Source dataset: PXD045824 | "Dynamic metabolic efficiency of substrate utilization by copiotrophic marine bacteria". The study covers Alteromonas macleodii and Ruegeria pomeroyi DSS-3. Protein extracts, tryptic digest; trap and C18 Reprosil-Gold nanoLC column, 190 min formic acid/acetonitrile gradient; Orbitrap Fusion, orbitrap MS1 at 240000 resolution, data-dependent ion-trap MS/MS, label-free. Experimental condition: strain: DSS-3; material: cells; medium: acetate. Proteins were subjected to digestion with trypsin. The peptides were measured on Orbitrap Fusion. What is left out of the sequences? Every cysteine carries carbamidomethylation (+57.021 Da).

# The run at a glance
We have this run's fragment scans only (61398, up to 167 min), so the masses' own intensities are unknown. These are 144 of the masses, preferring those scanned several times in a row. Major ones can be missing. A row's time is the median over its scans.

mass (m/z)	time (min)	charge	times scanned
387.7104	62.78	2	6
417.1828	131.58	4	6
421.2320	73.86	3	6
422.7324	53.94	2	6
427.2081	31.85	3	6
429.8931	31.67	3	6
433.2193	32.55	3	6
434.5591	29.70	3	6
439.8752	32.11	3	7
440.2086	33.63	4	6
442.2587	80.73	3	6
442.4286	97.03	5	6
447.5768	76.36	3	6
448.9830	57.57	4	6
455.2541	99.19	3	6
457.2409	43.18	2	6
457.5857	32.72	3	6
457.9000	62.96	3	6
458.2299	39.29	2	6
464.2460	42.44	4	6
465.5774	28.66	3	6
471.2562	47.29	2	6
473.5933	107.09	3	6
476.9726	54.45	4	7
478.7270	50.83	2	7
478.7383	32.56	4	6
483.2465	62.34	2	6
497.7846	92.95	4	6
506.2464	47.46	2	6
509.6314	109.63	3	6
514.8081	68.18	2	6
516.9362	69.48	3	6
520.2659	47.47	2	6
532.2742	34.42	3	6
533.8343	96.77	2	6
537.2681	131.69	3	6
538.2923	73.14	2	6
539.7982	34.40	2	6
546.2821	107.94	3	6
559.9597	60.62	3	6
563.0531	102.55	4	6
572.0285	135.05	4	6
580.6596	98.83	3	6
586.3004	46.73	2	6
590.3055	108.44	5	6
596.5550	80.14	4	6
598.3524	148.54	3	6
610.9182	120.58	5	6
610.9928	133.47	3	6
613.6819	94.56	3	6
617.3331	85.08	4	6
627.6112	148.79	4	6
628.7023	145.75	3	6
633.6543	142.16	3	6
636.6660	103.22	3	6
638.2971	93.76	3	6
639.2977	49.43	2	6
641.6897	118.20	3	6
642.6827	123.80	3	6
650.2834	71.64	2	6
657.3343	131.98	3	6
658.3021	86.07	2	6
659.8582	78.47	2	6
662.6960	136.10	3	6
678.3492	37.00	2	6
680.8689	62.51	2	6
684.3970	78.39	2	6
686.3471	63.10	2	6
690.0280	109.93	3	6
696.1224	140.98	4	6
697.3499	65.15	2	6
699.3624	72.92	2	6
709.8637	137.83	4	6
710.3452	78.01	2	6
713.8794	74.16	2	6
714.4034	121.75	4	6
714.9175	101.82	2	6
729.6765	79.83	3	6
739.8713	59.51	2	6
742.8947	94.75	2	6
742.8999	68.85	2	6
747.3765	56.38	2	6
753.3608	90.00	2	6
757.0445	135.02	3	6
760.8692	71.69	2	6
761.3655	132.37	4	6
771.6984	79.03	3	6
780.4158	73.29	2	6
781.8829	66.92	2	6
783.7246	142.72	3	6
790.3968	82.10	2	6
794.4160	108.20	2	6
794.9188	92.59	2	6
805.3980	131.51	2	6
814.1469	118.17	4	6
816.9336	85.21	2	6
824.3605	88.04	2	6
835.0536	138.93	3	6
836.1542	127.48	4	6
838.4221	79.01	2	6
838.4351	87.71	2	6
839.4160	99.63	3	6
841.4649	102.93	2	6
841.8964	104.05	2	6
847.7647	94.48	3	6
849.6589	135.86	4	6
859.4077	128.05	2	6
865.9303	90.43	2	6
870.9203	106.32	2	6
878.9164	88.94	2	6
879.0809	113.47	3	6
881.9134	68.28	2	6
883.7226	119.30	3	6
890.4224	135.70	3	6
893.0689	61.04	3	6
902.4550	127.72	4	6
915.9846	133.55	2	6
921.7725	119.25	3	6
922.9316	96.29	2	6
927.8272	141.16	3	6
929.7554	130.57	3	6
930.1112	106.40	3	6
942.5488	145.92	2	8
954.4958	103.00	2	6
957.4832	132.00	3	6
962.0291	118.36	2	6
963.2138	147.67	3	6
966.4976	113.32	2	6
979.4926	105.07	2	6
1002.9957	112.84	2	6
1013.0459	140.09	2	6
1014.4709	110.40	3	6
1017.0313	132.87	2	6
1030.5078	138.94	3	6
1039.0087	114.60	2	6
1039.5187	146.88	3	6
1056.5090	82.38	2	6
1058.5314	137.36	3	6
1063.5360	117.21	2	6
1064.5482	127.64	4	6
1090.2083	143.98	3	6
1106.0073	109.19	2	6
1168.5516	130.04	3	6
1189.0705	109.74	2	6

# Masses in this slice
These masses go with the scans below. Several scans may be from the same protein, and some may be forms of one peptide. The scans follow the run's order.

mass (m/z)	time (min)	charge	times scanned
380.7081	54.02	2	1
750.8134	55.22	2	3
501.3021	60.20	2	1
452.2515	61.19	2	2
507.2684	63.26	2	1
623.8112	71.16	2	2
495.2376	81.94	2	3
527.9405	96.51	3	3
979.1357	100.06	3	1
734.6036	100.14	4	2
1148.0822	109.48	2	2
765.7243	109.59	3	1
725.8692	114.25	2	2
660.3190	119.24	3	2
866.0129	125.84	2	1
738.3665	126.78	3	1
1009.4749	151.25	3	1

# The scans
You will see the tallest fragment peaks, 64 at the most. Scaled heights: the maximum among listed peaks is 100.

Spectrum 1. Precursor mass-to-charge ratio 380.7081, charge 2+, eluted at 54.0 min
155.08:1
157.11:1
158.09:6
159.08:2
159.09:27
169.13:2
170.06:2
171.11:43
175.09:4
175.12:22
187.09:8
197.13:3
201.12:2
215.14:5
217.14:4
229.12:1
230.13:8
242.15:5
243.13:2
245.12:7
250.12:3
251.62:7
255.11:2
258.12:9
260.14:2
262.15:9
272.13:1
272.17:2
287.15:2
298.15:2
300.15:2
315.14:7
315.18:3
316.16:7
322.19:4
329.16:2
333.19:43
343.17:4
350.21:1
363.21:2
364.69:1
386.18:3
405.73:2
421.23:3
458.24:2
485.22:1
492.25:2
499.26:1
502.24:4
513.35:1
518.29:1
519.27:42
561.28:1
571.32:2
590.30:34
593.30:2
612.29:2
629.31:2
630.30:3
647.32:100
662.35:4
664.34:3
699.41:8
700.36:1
Fragment assignments:
y1 +R 175.12
y2 +S 262.15
y3 +A 333.19
y4 +W 519.27
y4++ 260.14
y5 +A 590.30
y6 +G 647.32
b2 +LG 171.11
b3 +A 242.15
b5 +WA 499.26
y1-H2O 157.11
y1-NH3 158.09
y2-NH3 245.12
y3-H2O 315.18
y3-NH3 316.16
y4-NH3 502.24
y4-NH3++ 251.62
y6-H2O 629.31
y6-NH3 630.30
internal AS 159.08
internal AW-CO 230.13
internal AW 258.12
internal GAW 315.14
internal AWA 329.16
internal GAWA 386.18
imm. W 159.09
Proposed peptide: LGAWASR
Match probability: 99%
Other contenders: none found
Source protein: Pyridoxine/pyridoxamine 5'-phosphate oxidase (pdxH, Q5LRI7)

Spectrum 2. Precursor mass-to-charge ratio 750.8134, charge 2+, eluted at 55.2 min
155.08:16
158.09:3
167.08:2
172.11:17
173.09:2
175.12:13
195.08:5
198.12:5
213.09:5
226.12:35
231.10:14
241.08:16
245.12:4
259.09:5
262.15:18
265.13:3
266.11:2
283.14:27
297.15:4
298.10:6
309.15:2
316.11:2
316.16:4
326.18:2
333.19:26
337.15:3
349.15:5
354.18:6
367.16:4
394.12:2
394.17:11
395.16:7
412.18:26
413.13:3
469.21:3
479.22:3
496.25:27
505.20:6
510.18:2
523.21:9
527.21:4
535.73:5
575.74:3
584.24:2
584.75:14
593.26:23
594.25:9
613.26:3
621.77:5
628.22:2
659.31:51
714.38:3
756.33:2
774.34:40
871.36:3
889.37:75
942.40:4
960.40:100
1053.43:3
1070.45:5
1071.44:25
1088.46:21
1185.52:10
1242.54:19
Fragment assignments:
y1 +R 175.12
y2 +S 262.15
y3 +A 333.19
y4 +Y 496.25
y5 +Y 659.31
y6 +D 774.34
y7 +D 889.37
y8 +A 960.40
y9 +Q 1088.46
y10 +P 1185.52
y10++ 593.26
y11 +G 1242.54
y11++ 621.77
b2 +EE 259.09
b3 +G 316.11
y1-NH3 158.09
y2-NH3 245.12
y3-NH3 316.16
y4-NH3 479.22
y6-H2O 756.33
y7-H2O 871.36
y8-H2O 942.40
y9-H2O 1070.45
y9-NH3 1071.44
y9-H2O++ 535.73
y10-NH3++ 584.75
y11-NH3++ 613.26
b2-H2O 241.08
b3-H2O 298.10
b4-H2O 395.16
b5-H2O 523.21
b6-H2O 594.25
a2 231.10
internal GP 155.08
internal PQ-CO 198.12
internal PQ 226.12
internal GPQ 283.14
internal PQA 297.15
internal GPQA 354.18
internal DDY 394.12
internal EGPQ 412.18
internal PQADD 527.21
Proposed peptide: EEGPQADDYYASR
Match probability: 99%
Other contenders: none found
Source protein: Pyridoxine/pyridoxamine 5'-phosphate oxidase (pdxH, Q5LRI7)

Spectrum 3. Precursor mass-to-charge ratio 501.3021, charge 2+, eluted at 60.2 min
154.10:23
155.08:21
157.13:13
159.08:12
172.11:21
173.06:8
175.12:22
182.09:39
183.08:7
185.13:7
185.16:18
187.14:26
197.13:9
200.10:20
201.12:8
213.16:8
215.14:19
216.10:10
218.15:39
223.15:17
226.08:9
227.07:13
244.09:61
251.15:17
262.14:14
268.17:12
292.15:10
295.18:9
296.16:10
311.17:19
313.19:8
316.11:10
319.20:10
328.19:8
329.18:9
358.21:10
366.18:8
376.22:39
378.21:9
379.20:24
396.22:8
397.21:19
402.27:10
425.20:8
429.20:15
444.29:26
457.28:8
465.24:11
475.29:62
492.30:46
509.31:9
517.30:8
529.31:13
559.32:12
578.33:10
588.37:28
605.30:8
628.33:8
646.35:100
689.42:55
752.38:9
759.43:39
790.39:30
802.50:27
Fragment assignments:
y2 +AK 218.15
y3 +T 319.20
y4 +G 376.22
y5 +V 475.29
y6 +I 588.37
y7 +T 689.42
y8 +I 802.50
b2 +QA 200.10
b3 +I 313.19
y2-NH3 201.12
y4-H2O 358.21
y5-H2O 457.28
b2-H2O 182.09
b2-NH3 183.08
b3-H2O 295.18
b3-NH3 296.16
b4-H2O 396.22
b4-NH3 397.21
b5-H2O 509.31
a2 172.11
parent-H2O++ 492.30
internal VGTA 329.18
Proposed peptide: QAITIVGTAK
Match probability: 99%
Other contenders: none found
Source protein: Branched-chain amino acid ABC transporter, periplasmic substrate-binding protein (SPO1846, Q5LSC2)

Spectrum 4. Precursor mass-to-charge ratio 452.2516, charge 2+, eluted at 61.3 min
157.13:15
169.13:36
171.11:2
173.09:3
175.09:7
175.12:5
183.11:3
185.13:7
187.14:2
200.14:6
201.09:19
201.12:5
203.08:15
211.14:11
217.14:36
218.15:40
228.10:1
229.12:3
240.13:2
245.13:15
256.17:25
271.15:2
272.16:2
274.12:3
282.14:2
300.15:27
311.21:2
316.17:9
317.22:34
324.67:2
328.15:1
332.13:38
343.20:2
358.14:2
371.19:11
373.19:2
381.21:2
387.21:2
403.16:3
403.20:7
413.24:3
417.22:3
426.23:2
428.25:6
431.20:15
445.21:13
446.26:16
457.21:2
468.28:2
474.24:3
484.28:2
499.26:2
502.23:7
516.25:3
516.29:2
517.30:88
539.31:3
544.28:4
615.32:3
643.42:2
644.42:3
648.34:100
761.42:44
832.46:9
Fragment assignments:
y2 +AK 218.15
y3 +V 317.22
y4 +E 446.26
y5 +A 517.30
y6 +M 648.34
y6++ 324.67
y7 +L 761.42
y7++ 381.21
y8 +A 832.46
b3 +AAL 256.17
b4 +M 387.21
y2-H2O 200.14
y2-NH3 201.12
y4-H2O 428.25
internal AL-CO 157.13
internal VA 171.11
internal AE-CO 173.09
internal MA-CO 175.09
internal AL 185.13
internal AE 201.09
internal MA 203.08
internal LM-CO 217.14
internal EV 229.12
internal LM 245.13
internal AEV-H2O 282.14
internal AEV 300.15
internal ALM 316.17
internal MAE 332.13
internal AEVA 371.19
internal MAEV 431.20
internal LMAE 445.21
Proposed peptide: AALMAEVAK
Match probability: 99%
Other contenders: none found
Source protein: Pyridoxine/pyridoxamine 5'-phosphate oxidase (pdxH, Q5LRI7)

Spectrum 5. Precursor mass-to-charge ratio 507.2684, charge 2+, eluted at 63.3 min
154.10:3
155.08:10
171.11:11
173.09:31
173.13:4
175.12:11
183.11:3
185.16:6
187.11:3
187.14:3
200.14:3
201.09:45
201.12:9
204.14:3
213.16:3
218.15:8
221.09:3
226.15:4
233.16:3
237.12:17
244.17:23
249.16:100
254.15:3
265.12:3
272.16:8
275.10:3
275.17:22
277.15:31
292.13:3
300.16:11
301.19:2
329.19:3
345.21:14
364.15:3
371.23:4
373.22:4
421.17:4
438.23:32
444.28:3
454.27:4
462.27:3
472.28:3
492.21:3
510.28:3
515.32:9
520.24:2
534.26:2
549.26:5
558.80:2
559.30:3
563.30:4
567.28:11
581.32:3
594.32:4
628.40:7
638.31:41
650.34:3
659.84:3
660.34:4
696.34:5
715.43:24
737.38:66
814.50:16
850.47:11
Fragment assignments:
y2 +AK 218.15
y3 +G 275.17
y4 +Y 438.23
y5 +E 567.28
y6 +A 638.31
y7 +V 737.38
y8 +L 850.47
b2 +YL 277.15
y2-H2O 200.14
y2-NH3 201.12
y5-H2O 549.26
a2 249.16
internal VA 171.11
internal AE-CO 173.09
internal LV-CO 185.16
internal AE 201.09
internal LV 213.16
internal YG 221.09
internal YGA 292.13
internal VAE 300.16
internal AEY 364.15
internal AEYG 421.17
Proposed peptide: YLVAEYGAK
Match probability: 99%
Other contenders: none found
Source protein: Branched-chain amino acid ABC transporter, periplasmic substrate-binding protein (SPO1846, Q5LSC2)
Probable second peptide in the scan: TYIETRPDDGALDAHTPR/4 at m/z 507.75, with y1 175.12, b2 265.12, y3 373.22, y4 510.28, y5 581.32, y6 696.34

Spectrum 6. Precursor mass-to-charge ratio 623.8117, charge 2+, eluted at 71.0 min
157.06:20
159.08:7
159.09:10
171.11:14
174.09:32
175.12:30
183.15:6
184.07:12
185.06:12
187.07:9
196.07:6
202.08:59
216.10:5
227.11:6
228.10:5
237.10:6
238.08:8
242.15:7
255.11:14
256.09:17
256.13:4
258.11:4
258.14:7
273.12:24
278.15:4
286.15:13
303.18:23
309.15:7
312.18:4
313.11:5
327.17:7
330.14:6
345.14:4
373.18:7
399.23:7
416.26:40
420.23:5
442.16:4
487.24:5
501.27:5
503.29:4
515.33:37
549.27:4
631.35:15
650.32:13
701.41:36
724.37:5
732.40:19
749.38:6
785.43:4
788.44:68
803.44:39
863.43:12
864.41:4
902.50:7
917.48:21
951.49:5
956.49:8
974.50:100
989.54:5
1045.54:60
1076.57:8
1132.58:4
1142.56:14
Fragment assignments:
y1 +R 175.12
y2 +Q 303.18
y3 +I 416.26
y4 +V 515.33
y5 +W 701.41
y6 +S 788.44
y7 +E 917.48
y8 +G 974.50
y9 +A 1045.54
y10 +S 1132.58
b2 +NS 202.08
b3 +A 273.12
b4 +G 330.14
y2-NH3 286.15
y3-NH3 399.23
y8-H2O 956.49
b2-H2O 184.07
b2-NH3 185.06
b3-H2O 255.11
b3-NH3 256.09
b4-NH3 313.11
b5-NH3 442.16
a2 174.09
internal SA 159.08
internal GE 187.07
internal SAG 216.10
internal IQ 242.15
internal AGE 258.11
internal SAGE 345.14
imm. W 159.09
Proposed peptide: NSAGESWVIQR
Match probability: 99%
Other contenders: none found
Source protein: Pyridoxine/pyridoxamine 5'-phosphate oxidase (pdxH, Q5LRI7)

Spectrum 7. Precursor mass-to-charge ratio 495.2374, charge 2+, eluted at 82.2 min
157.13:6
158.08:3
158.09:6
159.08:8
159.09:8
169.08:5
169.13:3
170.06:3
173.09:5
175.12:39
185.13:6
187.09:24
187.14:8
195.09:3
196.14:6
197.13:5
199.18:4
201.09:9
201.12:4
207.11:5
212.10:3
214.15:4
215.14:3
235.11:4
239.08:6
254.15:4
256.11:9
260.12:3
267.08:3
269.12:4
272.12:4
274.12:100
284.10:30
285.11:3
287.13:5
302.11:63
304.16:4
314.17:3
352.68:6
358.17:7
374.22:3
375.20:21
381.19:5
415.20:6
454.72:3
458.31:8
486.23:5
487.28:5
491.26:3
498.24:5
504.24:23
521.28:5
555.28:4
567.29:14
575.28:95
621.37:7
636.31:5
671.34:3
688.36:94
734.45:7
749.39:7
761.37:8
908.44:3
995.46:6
Fragment assignments:
y1 +R 175.12
y2 +E 304.16
y3 +A 375.20
y4 +E 504.24
y5 +A 575.28
y6 +L 688.36
b2 +DW 302.11
b3 +L 415.20
b4 +A 486.23
y1-NH3 158.09
y2-NH3 287.13
y3-NH3 358.17
b2-H2O 284.10
a2 274.12
internal LA-CO 157.13
internal AE-CO 173.09
internal LA 185.13
internal AE 201.09
internal AEA 272.12
internal LAE 314.17
imm. W 159.09
Proposed peptide: DWLAEAER
Match probability: 99%
Other contenders: none found
Source protein: Pyridoxine/pyridoxamine 5'-phosphate oxidase (pdxH, Q5LRI7)

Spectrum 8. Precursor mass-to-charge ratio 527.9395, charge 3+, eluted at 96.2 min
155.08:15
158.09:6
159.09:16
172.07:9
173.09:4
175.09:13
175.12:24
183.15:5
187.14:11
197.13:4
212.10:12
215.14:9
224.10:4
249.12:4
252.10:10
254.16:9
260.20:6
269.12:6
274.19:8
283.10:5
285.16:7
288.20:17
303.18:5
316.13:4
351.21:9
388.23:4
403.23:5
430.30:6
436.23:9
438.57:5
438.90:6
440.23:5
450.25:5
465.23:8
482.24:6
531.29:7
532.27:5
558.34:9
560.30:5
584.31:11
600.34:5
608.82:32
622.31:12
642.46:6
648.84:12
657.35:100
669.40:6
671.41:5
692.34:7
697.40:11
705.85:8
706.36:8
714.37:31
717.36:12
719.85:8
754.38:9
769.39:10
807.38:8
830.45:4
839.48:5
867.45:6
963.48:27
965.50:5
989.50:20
Fragment assignments:
y1 +R 175.12
y4 +GGF 436.23
y5 +W 622.31
y8 +PPF 963.48
y8++ 482.24
y9++ +R 560.30
y10++ +P 608.82
y11++ +P 657.35
y11+++ 438.57
y12++ +N 714.37
b2 +GP 155.08
b3 +N 269.12
y1-NH3 158.09
y11-NH3++ 648.84
y12-NH3++ 705.85
y13-NH3++ 754.38
b3-NH3 252.10
internal PN 212.10
internal PR 254.16
internal PPR 351.21
imm. W 159.09
y11+++ isotope 438.90
y12-NH3++ isotope 706.36
Proposed peptide: GPNPPRPPFWGGFR
Match probability: 99%
Other contenders: none found
Source protein: Pyridoxine/pyridoxamine 5'-phosphate oxidase (pdxH, Q5LRI7)

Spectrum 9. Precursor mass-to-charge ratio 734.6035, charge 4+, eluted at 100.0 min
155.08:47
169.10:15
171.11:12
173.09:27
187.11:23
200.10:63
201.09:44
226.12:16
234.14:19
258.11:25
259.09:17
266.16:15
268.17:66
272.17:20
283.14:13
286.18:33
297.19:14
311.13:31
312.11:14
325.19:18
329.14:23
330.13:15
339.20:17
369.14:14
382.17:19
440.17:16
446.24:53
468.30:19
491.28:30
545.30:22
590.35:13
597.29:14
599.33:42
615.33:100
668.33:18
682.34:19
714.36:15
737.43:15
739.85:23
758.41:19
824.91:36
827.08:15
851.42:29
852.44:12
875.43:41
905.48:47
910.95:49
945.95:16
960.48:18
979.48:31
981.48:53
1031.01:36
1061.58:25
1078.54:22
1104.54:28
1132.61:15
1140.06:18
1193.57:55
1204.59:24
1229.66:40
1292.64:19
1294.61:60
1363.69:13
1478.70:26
Fragment assignments:
y2 +SK 234.14
y5 +GSL 491.28
y6 +V 590.35
y12 1294.61
y17++ 945.95
y18++ +A 981.48
y19++ +V 1031.01
y20++ +F 1104.54
y21++ +A 1140.06
b3 +AGA 200.10
b4 +E 329.14
b4-H2O 311.13
internal GAE 258.11
Proposed peptide: AGAEEAGAAFVAETTHKPDETDFVGSLSK
Match probability: 90%
Other contenders: none found
Source protein: Branched-chain amino acid ABC transporter, periplasmic substrate-binding protein (SPO1846, Q5LSC2)

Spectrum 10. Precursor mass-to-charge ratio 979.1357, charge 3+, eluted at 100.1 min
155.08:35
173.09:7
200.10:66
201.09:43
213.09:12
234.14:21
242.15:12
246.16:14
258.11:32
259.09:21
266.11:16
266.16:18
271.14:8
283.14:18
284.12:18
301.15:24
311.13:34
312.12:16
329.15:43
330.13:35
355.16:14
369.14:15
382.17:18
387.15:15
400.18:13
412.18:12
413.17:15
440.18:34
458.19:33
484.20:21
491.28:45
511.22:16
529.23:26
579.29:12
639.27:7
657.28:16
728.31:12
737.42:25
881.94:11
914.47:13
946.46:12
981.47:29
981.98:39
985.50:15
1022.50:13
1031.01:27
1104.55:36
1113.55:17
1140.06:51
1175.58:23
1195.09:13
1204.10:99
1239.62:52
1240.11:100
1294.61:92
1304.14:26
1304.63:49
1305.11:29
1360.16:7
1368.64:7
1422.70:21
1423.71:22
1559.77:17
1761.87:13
The same neutral mass as scan 9, in a different charge state and at about the same time. Recurring here: scan 9's b4, y2, y5, y12, y18++, y19++, y20++ and y21++.
Fragment assignments:
y2 +SK 234.14
y5 +GSL 491.28
y7 +FV 737.42
y12 1294.61
y13 +K 1422.70
y14 +H 1559.77
y16 +TT 1761.87
y18++ +AE 981.47
y19++ +V 1031.01
y20++ +F 1104.55
y21++ +A 1140.06
y22++ +A 1175.58
y23++ +G 1204.10
y24++ +A 1239.62
y25++ +E 1304.14
y26++ +E 1368.64
b3 +AGA 200.10
b4 +E 329.15
b5 +E 458.19
b6 +A 529.23
b8 +GA 657.28
b9 +A 728.31
y19-NH3++ 1022.50
y23-H2O++ 1195.09
y26-NH3++ 1360.16
b4-H2O 311.13
b5-H2O 440.18
b6-H2O 511.22
b8-H2O 639.27
a4 301.15
internal AE-CO 173.09
internal AE 201.09
internal PD 213.09
internal GAE 258.11
internal EE 259.09
internal HK 266.16
internal AGAA 271.14
internal AEE-H2O 312.12
internal AEE 330.13
internal GAEE 387.15
y18++ isotope 981.98
y24++ isotope 1240.11
y13 isotope 1423.71
Proposed peptide: AGAEEAGAAFVAETTHKPDETDFVGSLSK
Match probability: 99%
Other contenders: none found
Source protein: Branched-chain amino acid ABC transporter, periplasmic substrate-binding protein (SPO1846, Q5LSC2)

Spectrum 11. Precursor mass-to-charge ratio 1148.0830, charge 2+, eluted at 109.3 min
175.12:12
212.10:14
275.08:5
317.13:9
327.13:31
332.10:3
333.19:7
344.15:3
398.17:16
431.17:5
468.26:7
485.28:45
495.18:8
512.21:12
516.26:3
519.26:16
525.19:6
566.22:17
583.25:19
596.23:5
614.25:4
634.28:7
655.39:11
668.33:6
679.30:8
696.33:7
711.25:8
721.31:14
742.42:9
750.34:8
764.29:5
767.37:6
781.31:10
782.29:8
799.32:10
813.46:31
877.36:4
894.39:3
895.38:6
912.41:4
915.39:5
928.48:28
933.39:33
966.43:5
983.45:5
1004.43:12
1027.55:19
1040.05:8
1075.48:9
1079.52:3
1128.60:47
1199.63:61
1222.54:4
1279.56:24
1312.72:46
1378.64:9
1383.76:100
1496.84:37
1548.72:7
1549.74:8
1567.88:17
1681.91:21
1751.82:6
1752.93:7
Fragment assignments:
y1 +R 175.12
y4 +PNV 485.28
y6 +GL 655.39
y7 +S 742.42
y8 +A 813.46
y9 +D 928.48
y10 +V 1027.55
y11 +T 1128.60
y12 +A 1199.63
y13 +L 1312.72
y14 +A 1383.76
y15 +I 1496.84
y16 +A 1567.88
y17 +N 1681.91
y21++ 1040.05
b6 614.25
b8 +NA 799.32
b9 +I 912.41
b10 +A 983.45
y4-NH3 468.26
b5-H2O 525.19
b6-H2O 596.23
b7-NH3 711.25
b8-H2O 781.31
b8-NH3 782.29
b9-H2O 894.39
b9-NH3 895.38
b10-NH3 966.43
internal PN 212.10
internal PND 327.13
internal PNDA 398.17
internal PNDAN 512.21
internal PNDANA 583.25
Proposed peptide: SEPNDANAIALATVDASGLPNVR
Match probability: 99%
Other contenders: none found
Source protein: Pyridoxine/pyridoxamine 5'-phosphate oxidase (pdxH, Q5LRI7)

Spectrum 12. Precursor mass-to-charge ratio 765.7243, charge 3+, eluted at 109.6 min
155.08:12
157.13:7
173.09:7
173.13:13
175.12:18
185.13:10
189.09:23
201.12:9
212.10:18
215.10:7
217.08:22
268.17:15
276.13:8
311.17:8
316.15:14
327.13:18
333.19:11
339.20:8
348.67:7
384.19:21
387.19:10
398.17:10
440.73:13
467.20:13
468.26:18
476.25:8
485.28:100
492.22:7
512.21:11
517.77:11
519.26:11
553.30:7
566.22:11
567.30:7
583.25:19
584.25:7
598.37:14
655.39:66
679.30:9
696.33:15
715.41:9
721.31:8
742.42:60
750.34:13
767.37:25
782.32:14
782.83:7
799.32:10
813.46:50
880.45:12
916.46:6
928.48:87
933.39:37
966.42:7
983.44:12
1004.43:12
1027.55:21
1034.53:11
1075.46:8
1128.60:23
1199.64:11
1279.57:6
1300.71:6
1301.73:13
Same neutral mass as scan 11, at another charge and at about the same time. Shared peaks include that scan's y4, y6, y7, y8, y9, y10, y11 and y12.
Fragment assignments:
y1 +R 175.12
y4 +PNV 485.28
y5 +L 598.37
y6 +G 655.39
y7 +S 742.42
y8 +A 813.46
y9 +D 928.48
y10 +V 1027.55
y11 +T 1128.60
y12 +A 1199.64
b2 +SE 217.08
b8 799.32
b10 +IA 983.44
y4-NH3 468.26
b10-NH3 966.42
a2 189.09
internal AT-H2O 155.08
internal AI-CO 157.13
internal AT 173.09
internal TV-CO 173.13
internal AI 185.13
internal TV 201.12
internal PN 212.10
internal VD 215.10
internal GLP 268.17
internal PNV 311.17
internal TVD 316.15
internal PND 327.13
internal ATVD 387.19
internal PNDA 398.17
internal PNDAN 512.21
internal PNDANA 583.25
Proposed peptide: SEPNDANAIALATVDASGLPNVR
Match probability: 99%
Other contenders: none found
Source protein: Pyridoxine/pyridoxamine 5'-phosphate oxidase (pdxH, Q5LRI7)

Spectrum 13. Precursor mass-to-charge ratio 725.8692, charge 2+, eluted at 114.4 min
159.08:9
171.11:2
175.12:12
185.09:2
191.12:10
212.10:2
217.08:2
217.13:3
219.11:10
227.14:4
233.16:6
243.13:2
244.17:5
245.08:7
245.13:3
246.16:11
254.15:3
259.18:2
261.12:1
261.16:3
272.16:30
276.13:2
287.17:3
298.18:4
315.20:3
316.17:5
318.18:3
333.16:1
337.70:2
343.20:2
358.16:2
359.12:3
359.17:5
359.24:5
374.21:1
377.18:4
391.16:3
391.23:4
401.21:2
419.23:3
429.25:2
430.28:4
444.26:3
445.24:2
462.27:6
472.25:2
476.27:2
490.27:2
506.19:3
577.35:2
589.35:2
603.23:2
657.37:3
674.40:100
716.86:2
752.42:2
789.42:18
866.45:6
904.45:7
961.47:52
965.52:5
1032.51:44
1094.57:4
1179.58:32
Fragment assignments:
y1 +R 175.12
y2 +A 246.16
y3 +I 359.24
y4 +A 430.28
y5 +F 577.35
y6 +P 674.40
y7 +D 789.42
y8 +D 904.45
y9 +G 961.47
y10 +A 1032.51
y11 +F 1179.58
b2 +TG 159.08
b3 +I 272.16
b4 +F 419.23
b5 +A 490.27
y6-NH3 657.37
b3-H2O 254.15
b5-H2O 472.25
a3 244.17
a4 391.23
a5 462.27
parent-H2O++ 716.86
internal GI 171.11
internal FA-CO 191.12
internal PF-CO 217.13
internal FA 219.11
internal IF-CO 233.16
internal PF 245.13
internal IF 261.16
internal FAG 276.13
internal PFA 316.17
internal GIF 318.18
internal AGDD 359.12
internal FAGD 391.16
internal PFAI 429.25
Proposed peptide: TGIFAGDDPFAIAR
Match probability: 99%
Other contenders: none found
Source protein: Pyridoxine/pyridoxamine 5'-phosphate oxidase (pdxH, Q5LRI7)

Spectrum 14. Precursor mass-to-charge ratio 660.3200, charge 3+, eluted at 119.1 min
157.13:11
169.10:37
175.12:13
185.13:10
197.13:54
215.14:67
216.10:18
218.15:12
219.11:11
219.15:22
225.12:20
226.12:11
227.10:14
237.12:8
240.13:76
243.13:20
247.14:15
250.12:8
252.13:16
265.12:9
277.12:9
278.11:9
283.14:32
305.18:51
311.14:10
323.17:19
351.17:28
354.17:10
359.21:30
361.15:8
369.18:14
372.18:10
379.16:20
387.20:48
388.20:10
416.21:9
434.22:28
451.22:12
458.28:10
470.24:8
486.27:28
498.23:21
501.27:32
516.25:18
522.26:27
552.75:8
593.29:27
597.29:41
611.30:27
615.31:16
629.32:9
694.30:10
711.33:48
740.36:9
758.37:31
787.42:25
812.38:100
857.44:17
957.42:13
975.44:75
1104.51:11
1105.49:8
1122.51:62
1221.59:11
Fragment assignments:
y2 +AK 218.15
y3 +S 305.18
y4 +E 434.22
y5 +Y 597.29
y6 +N 711.33
y7 +T 812.38
y8 +Y 975.44
y9 +F 1122.51
y10 +V 1221.59
b2 +EI 243.13
b3 +E 372.18
b6 +PAA 611.30
b7 +F 758.37
b8 +V 857.44
y4-H2O 416.21
y6-NH3 694.30
y8-H2O 957.42
y9-H2O 1104.51
y9-H2O++ 552.75
b2-H2O 225.12
b3-H2O 354.17
b4-H2O 451.22
b5-H2O 522.26
b6-H2O 593.29
b7-H2O 740.36
a2 215.14
internal PA 169.10
internal TN 216.10
internal AF 219.11
internal FV-CO 219.15
internal EP 227.10
internal YT-CO 237.12
internal PAA 240.13
internal FV 247.14
internal NY-CO 250.12
internal YT 265.12
internal NY 278.11
internal FY-CO 283.14
internal FY 311.14
internal YTN-H2O 361.15
internal EPAA 369.18
internal YTN 379.16
internal PAAF 387.20
internal PAAFV 486.27
Proposed peptide: EIEPAAFVFYTNYESAK
Match probability: 99%
Other contenders: none found
Source protein: Pyridoxine/pyridoxamine 5'-phosphate oxidase (pdxH, Q5LRI7)

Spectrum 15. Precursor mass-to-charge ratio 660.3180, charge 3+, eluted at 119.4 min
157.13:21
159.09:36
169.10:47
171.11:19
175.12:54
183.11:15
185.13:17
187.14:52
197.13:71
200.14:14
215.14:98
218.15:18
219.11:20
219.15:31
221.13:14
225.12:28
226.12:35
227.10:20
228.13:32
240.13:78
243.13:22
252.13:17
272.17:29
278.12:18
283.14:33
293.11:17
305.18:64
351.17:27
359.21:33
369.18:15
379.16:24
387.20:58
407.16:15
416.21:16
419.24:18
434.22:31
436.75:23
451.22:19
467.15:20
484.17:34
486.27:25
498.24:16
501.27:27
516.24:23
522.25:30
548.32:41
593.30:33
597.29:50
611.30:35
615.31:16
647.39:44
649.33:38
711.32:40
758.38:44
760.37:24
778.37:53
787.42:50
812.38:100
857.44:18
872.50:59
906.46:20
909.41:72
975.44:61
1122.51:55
The same precursor as scan 14 and at about the same time. Shared peaks include scan 14's y2, y3, y4, y5, y6, y7, y8 and y9.
Fragment assignments:
y2 +AK 218.15
y3 +S 305.18
y4 +E 434.22
y5 +Y 597.29
y6 +N 711.32
y7 +T 812.38
y8 +Y 975.44
y9 +F 1122.51
b2 +EI 243.13
b6 611.30
b7 +F 758.38
b8 +V 857.44
y2-H2O 200.14
y4-H2O 416.21
b2-H2O 225.12
b4-H2O 451.22
b5-H2O 522.25
b6-H2O 593.30
a2 215.14
internal PAA 240.13
internal EPAA 369.18
internal YTN 379.16
internal PAAF 387.20
internal NYE 407.16
internal PAAFV 486.27
Proposed peptide: EIEPAAFVFYTNYESAK
Match probability: 99%
Other contenders: none found
Source protein: Pyridoxine/pyridoxamine 5'-phosphate oxidase (pdxH, Q5LRI7)

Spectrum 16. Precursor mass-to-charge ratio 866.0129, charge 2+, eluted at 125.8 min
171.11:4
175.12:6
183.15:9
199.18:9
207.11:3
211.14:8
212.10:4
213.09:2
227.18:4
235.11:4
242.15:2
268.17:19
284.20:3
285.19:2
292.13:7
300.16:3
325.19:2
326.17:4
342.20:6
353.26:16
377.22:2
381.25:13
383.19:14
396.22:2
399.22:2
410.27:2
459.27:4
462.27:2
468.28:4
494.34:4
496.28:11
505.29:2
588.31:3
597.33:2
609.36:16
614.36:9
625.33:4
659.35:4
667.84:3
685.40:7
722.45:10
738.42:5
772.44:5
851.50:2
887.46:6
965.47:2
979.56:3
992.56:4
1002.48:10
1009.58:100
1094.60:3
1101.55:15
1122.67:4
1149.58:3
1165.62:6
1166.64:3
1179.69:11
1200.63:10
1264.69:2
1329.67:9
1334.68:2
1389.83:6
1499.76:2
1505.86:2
Fragment assignments:
y1 +R 175.12
y6 614.36
y7 +A 685.40
y10 +PNI 1009.58
y10++ 505.29
y11 +I 1122.67
y12 +G 1179.69
y14 +PL 1389.83
b2 +LI 227.18
b3 +D 342.20
b6 +PLG 609.36
b7 +I 722.45
y6-NH3 597.33
y10-NH3 992.56
a2 199.18
internal LG 171.11
internal PL-CO 183.15
internal PL 211.14
internal PN 212.10
internal DP 213.09
internal PLG 268.17
internal LGI 284.20
internal IPN 325.19
internal IDP 326.17
internal PLGI 381.25
internal DPLG 383.19
internal PNIA 396.22
Proposed peptide: LIDPLGIPNIAPLSAAR
Match probability: 99%
Other contenders: none found
Source protein: Branched-chain amino acid ABC transporter, periplasmic substrate-binding protein (SPO1846, Q5LSC2)
Probable second peptide in the scan: LIANTHGEELANAVADQLIYSSIR/3 at m/z 866.79, with y4 462.27, y5 625.33, y6 738.42, y7 851.50, b9 965.47, y8 979.56, y10 1165.62, y11 1264.69, b13 1334.68

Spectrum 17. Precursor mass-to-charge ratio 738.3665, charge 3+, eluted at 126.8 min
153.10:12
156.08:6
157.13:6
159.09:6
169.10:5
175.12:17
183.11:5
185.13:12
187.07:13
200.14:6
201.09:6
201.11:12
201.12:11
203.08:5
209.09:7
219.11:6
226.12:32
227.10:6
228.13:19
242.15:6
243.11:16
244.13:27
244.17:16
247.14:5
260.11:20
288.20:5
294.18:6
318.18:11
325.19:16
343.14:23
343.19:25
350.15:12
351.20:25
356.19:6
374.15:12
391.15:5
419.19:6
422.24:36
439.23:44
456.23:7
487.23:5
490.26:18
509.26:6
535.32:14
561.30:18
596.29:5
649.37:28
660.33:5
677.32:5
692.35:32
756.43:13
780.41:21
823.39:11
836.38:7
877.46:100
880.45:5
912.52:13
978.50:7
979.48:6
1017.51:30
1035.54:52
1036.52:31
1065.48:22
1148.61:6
Fragment assignments:
y2 +FK 294.18
y3 +G 351.20
y4 +A 422.24
y5 +L 535.32
y6 +N 649.37
y6++ 325.19
y7 +M 780.41
y8 +P 877.46
y8++ 439.23
y9 +T 978.50
y10 +G 1035.54
y11 +L 1148.61
b2 +DK 244.13
b3 +V 343.19
b4 +F 490.26
b5 +A 561.30
b6 +M 692.35
b7 +M 823.39
b9 +QN 1065.48
y10-H2O 1017.51
y10-H2O++ 509.26
b2-H2O 226.12
b2-NH3 227.10
internal LA-CO 157.13
internal LA 185.13
internal NL-CO 200.14
internal AM 203.08
internal FA 219.11
internal NL 228.13
internal LAG 242.15
internal QN 243.11
internal VF 247.14
internal MQ 260.11
internal VFA 318.18
internal PMN 343.14
internal FAM 350.15
internal QNL 356.19
internal MQN 374.15
internal PMNL 456.23
internal MQNL 487.23
Proposed peptide: DKVFAMMQNLGTPMNLAGFK
Match probability: 80%
Other contenders: DKVFAMMQNLGTPMNIAGFK (prob. 15%)
Source protein: Branched-chain amino acid ABC transporter, periplasmic substrate-binding protein (SPO1846, Q5LSC2)

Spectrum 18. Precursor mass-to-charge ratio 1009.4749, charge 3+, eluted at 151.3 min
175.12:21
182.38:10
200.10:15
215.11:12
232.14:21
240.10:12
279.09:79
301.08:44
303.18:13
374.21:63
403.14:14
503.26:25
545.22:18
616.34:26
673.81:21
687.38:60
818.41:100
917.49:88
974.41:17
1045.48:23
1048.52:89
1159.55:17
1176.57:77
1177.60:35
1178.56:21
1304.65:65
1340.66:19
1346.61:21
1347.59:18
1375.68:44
Fragment assignments:
y1 +R 175.12
y2 +G 232.14
y3 +A 303.18
y4 +A 374.21
y5 +E 503.26
y6 +L 616.34
y7 +A 687.38
y8 +M 818.41
y9 +V 917.49
y10 +M 1048.52
y11 +Q 1176.57
y12 +Q 1304.65
y13 +A 1375.68
b6 545.22
b10 974.41
b14 1346.61
y2-NH3 215.11
y11-NH3 1159.55
internal AQ 200.10
internal TGED 403.14
Proposed peptide: AATGEDPQGFAMLGYAAAQQMVMALEAAGR
Match probability: 99%
Other contenders: none found
Source protein: Branched-chain amino acid ABC transporter, periplasmic substrate-binding protein (SPO1846, Q5LSC2)

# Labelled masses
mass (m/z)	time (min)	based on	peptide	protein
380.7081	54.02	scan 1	LGAWASR	pdxH
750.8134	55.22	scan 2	EEGPQADDYYASR	pdxH
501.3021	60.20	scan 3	QAITIVGTAK	Branched-chain amino acid ABC transporter, periplasmic substrate-binding protein (Q5LSC2)
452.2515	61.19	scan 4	AALMAEVAK	pdxH
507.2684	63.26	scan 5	YLVAEYGAK	Branched-chain amino acid ABC transporter, periplasmic substrate-binding protein (Q5LSC2)
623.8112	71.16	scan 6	NSAGESWVIQR	pdxH
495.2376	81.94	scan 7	DWLAEAER	pdxH
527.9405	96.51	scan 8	GPNPPRPPFWGGFR	pdxH
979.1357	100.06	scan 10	AGAEEAGAAFVAETTHKPDETDFVGSLSK	Branched-chain amino acid ABC transporter, periplasmic substrate-binding protein (Q5LSC2)
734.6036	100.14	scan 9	AGAEEAGAAFVAETTHKPDETDFVGSLSK	Branched-chain amino acid ABC transporter, periplasmic substrate-binding protein (Q5LSC2)
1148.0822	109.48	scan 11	SEPNDANAIALATVDASGLPNVR	pdxH
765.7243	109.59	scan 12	SEPNDANAIALATVDASGLPNVR	pdxH
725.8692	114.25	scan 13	TGIFAGDDPFAIAR	pdxH
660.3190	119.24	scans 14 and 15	EIEPAAFVFYTNYESAK	pdxH
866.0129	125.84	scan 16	LIDPLGIPNIAPLSAAR	Branched-chain amino acid ABC transporter, periplasmic substrate-binding protein (Q5LSC2)
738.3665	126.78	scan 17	DKVFAMMQNLGTPMNLAGFK (I or L uncertain)	Branched-chain amino acid ABC transporter, periplasmic substrate-binding protein (Q5LSC2)
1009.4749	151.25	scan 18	AATGEDPQGFAMLGYAAAQQMVMALEAAGR	Branched-chain amino acid ABC transporter, periplasmic substrate-binding protein (Q5LSC2)

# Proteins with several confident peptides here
- Scans 1, 2, 4, 6, 7, 8, 11, 12, 13, 14 and 15: 9 peptides of Pyridoxine/pyridoxamine 5'-phosphate oxidase (pdxH, Q5LRI7). These scans cover residues 5-49, 55-71, 103-115, 121-127, 136-144, 150-163 and 188-198 of its 201 residues.
- Scans 3, 5, 9, 10, 16, 17 and 18: 6 peptides of Branched-chain amino acid ABC transporter, periplasmic substrate-binding protein (SPO1846, Q5LSC2). These scans cover residues 99-135, 162-170, 191-219, 236-245 and 303-332 of its 386 residues.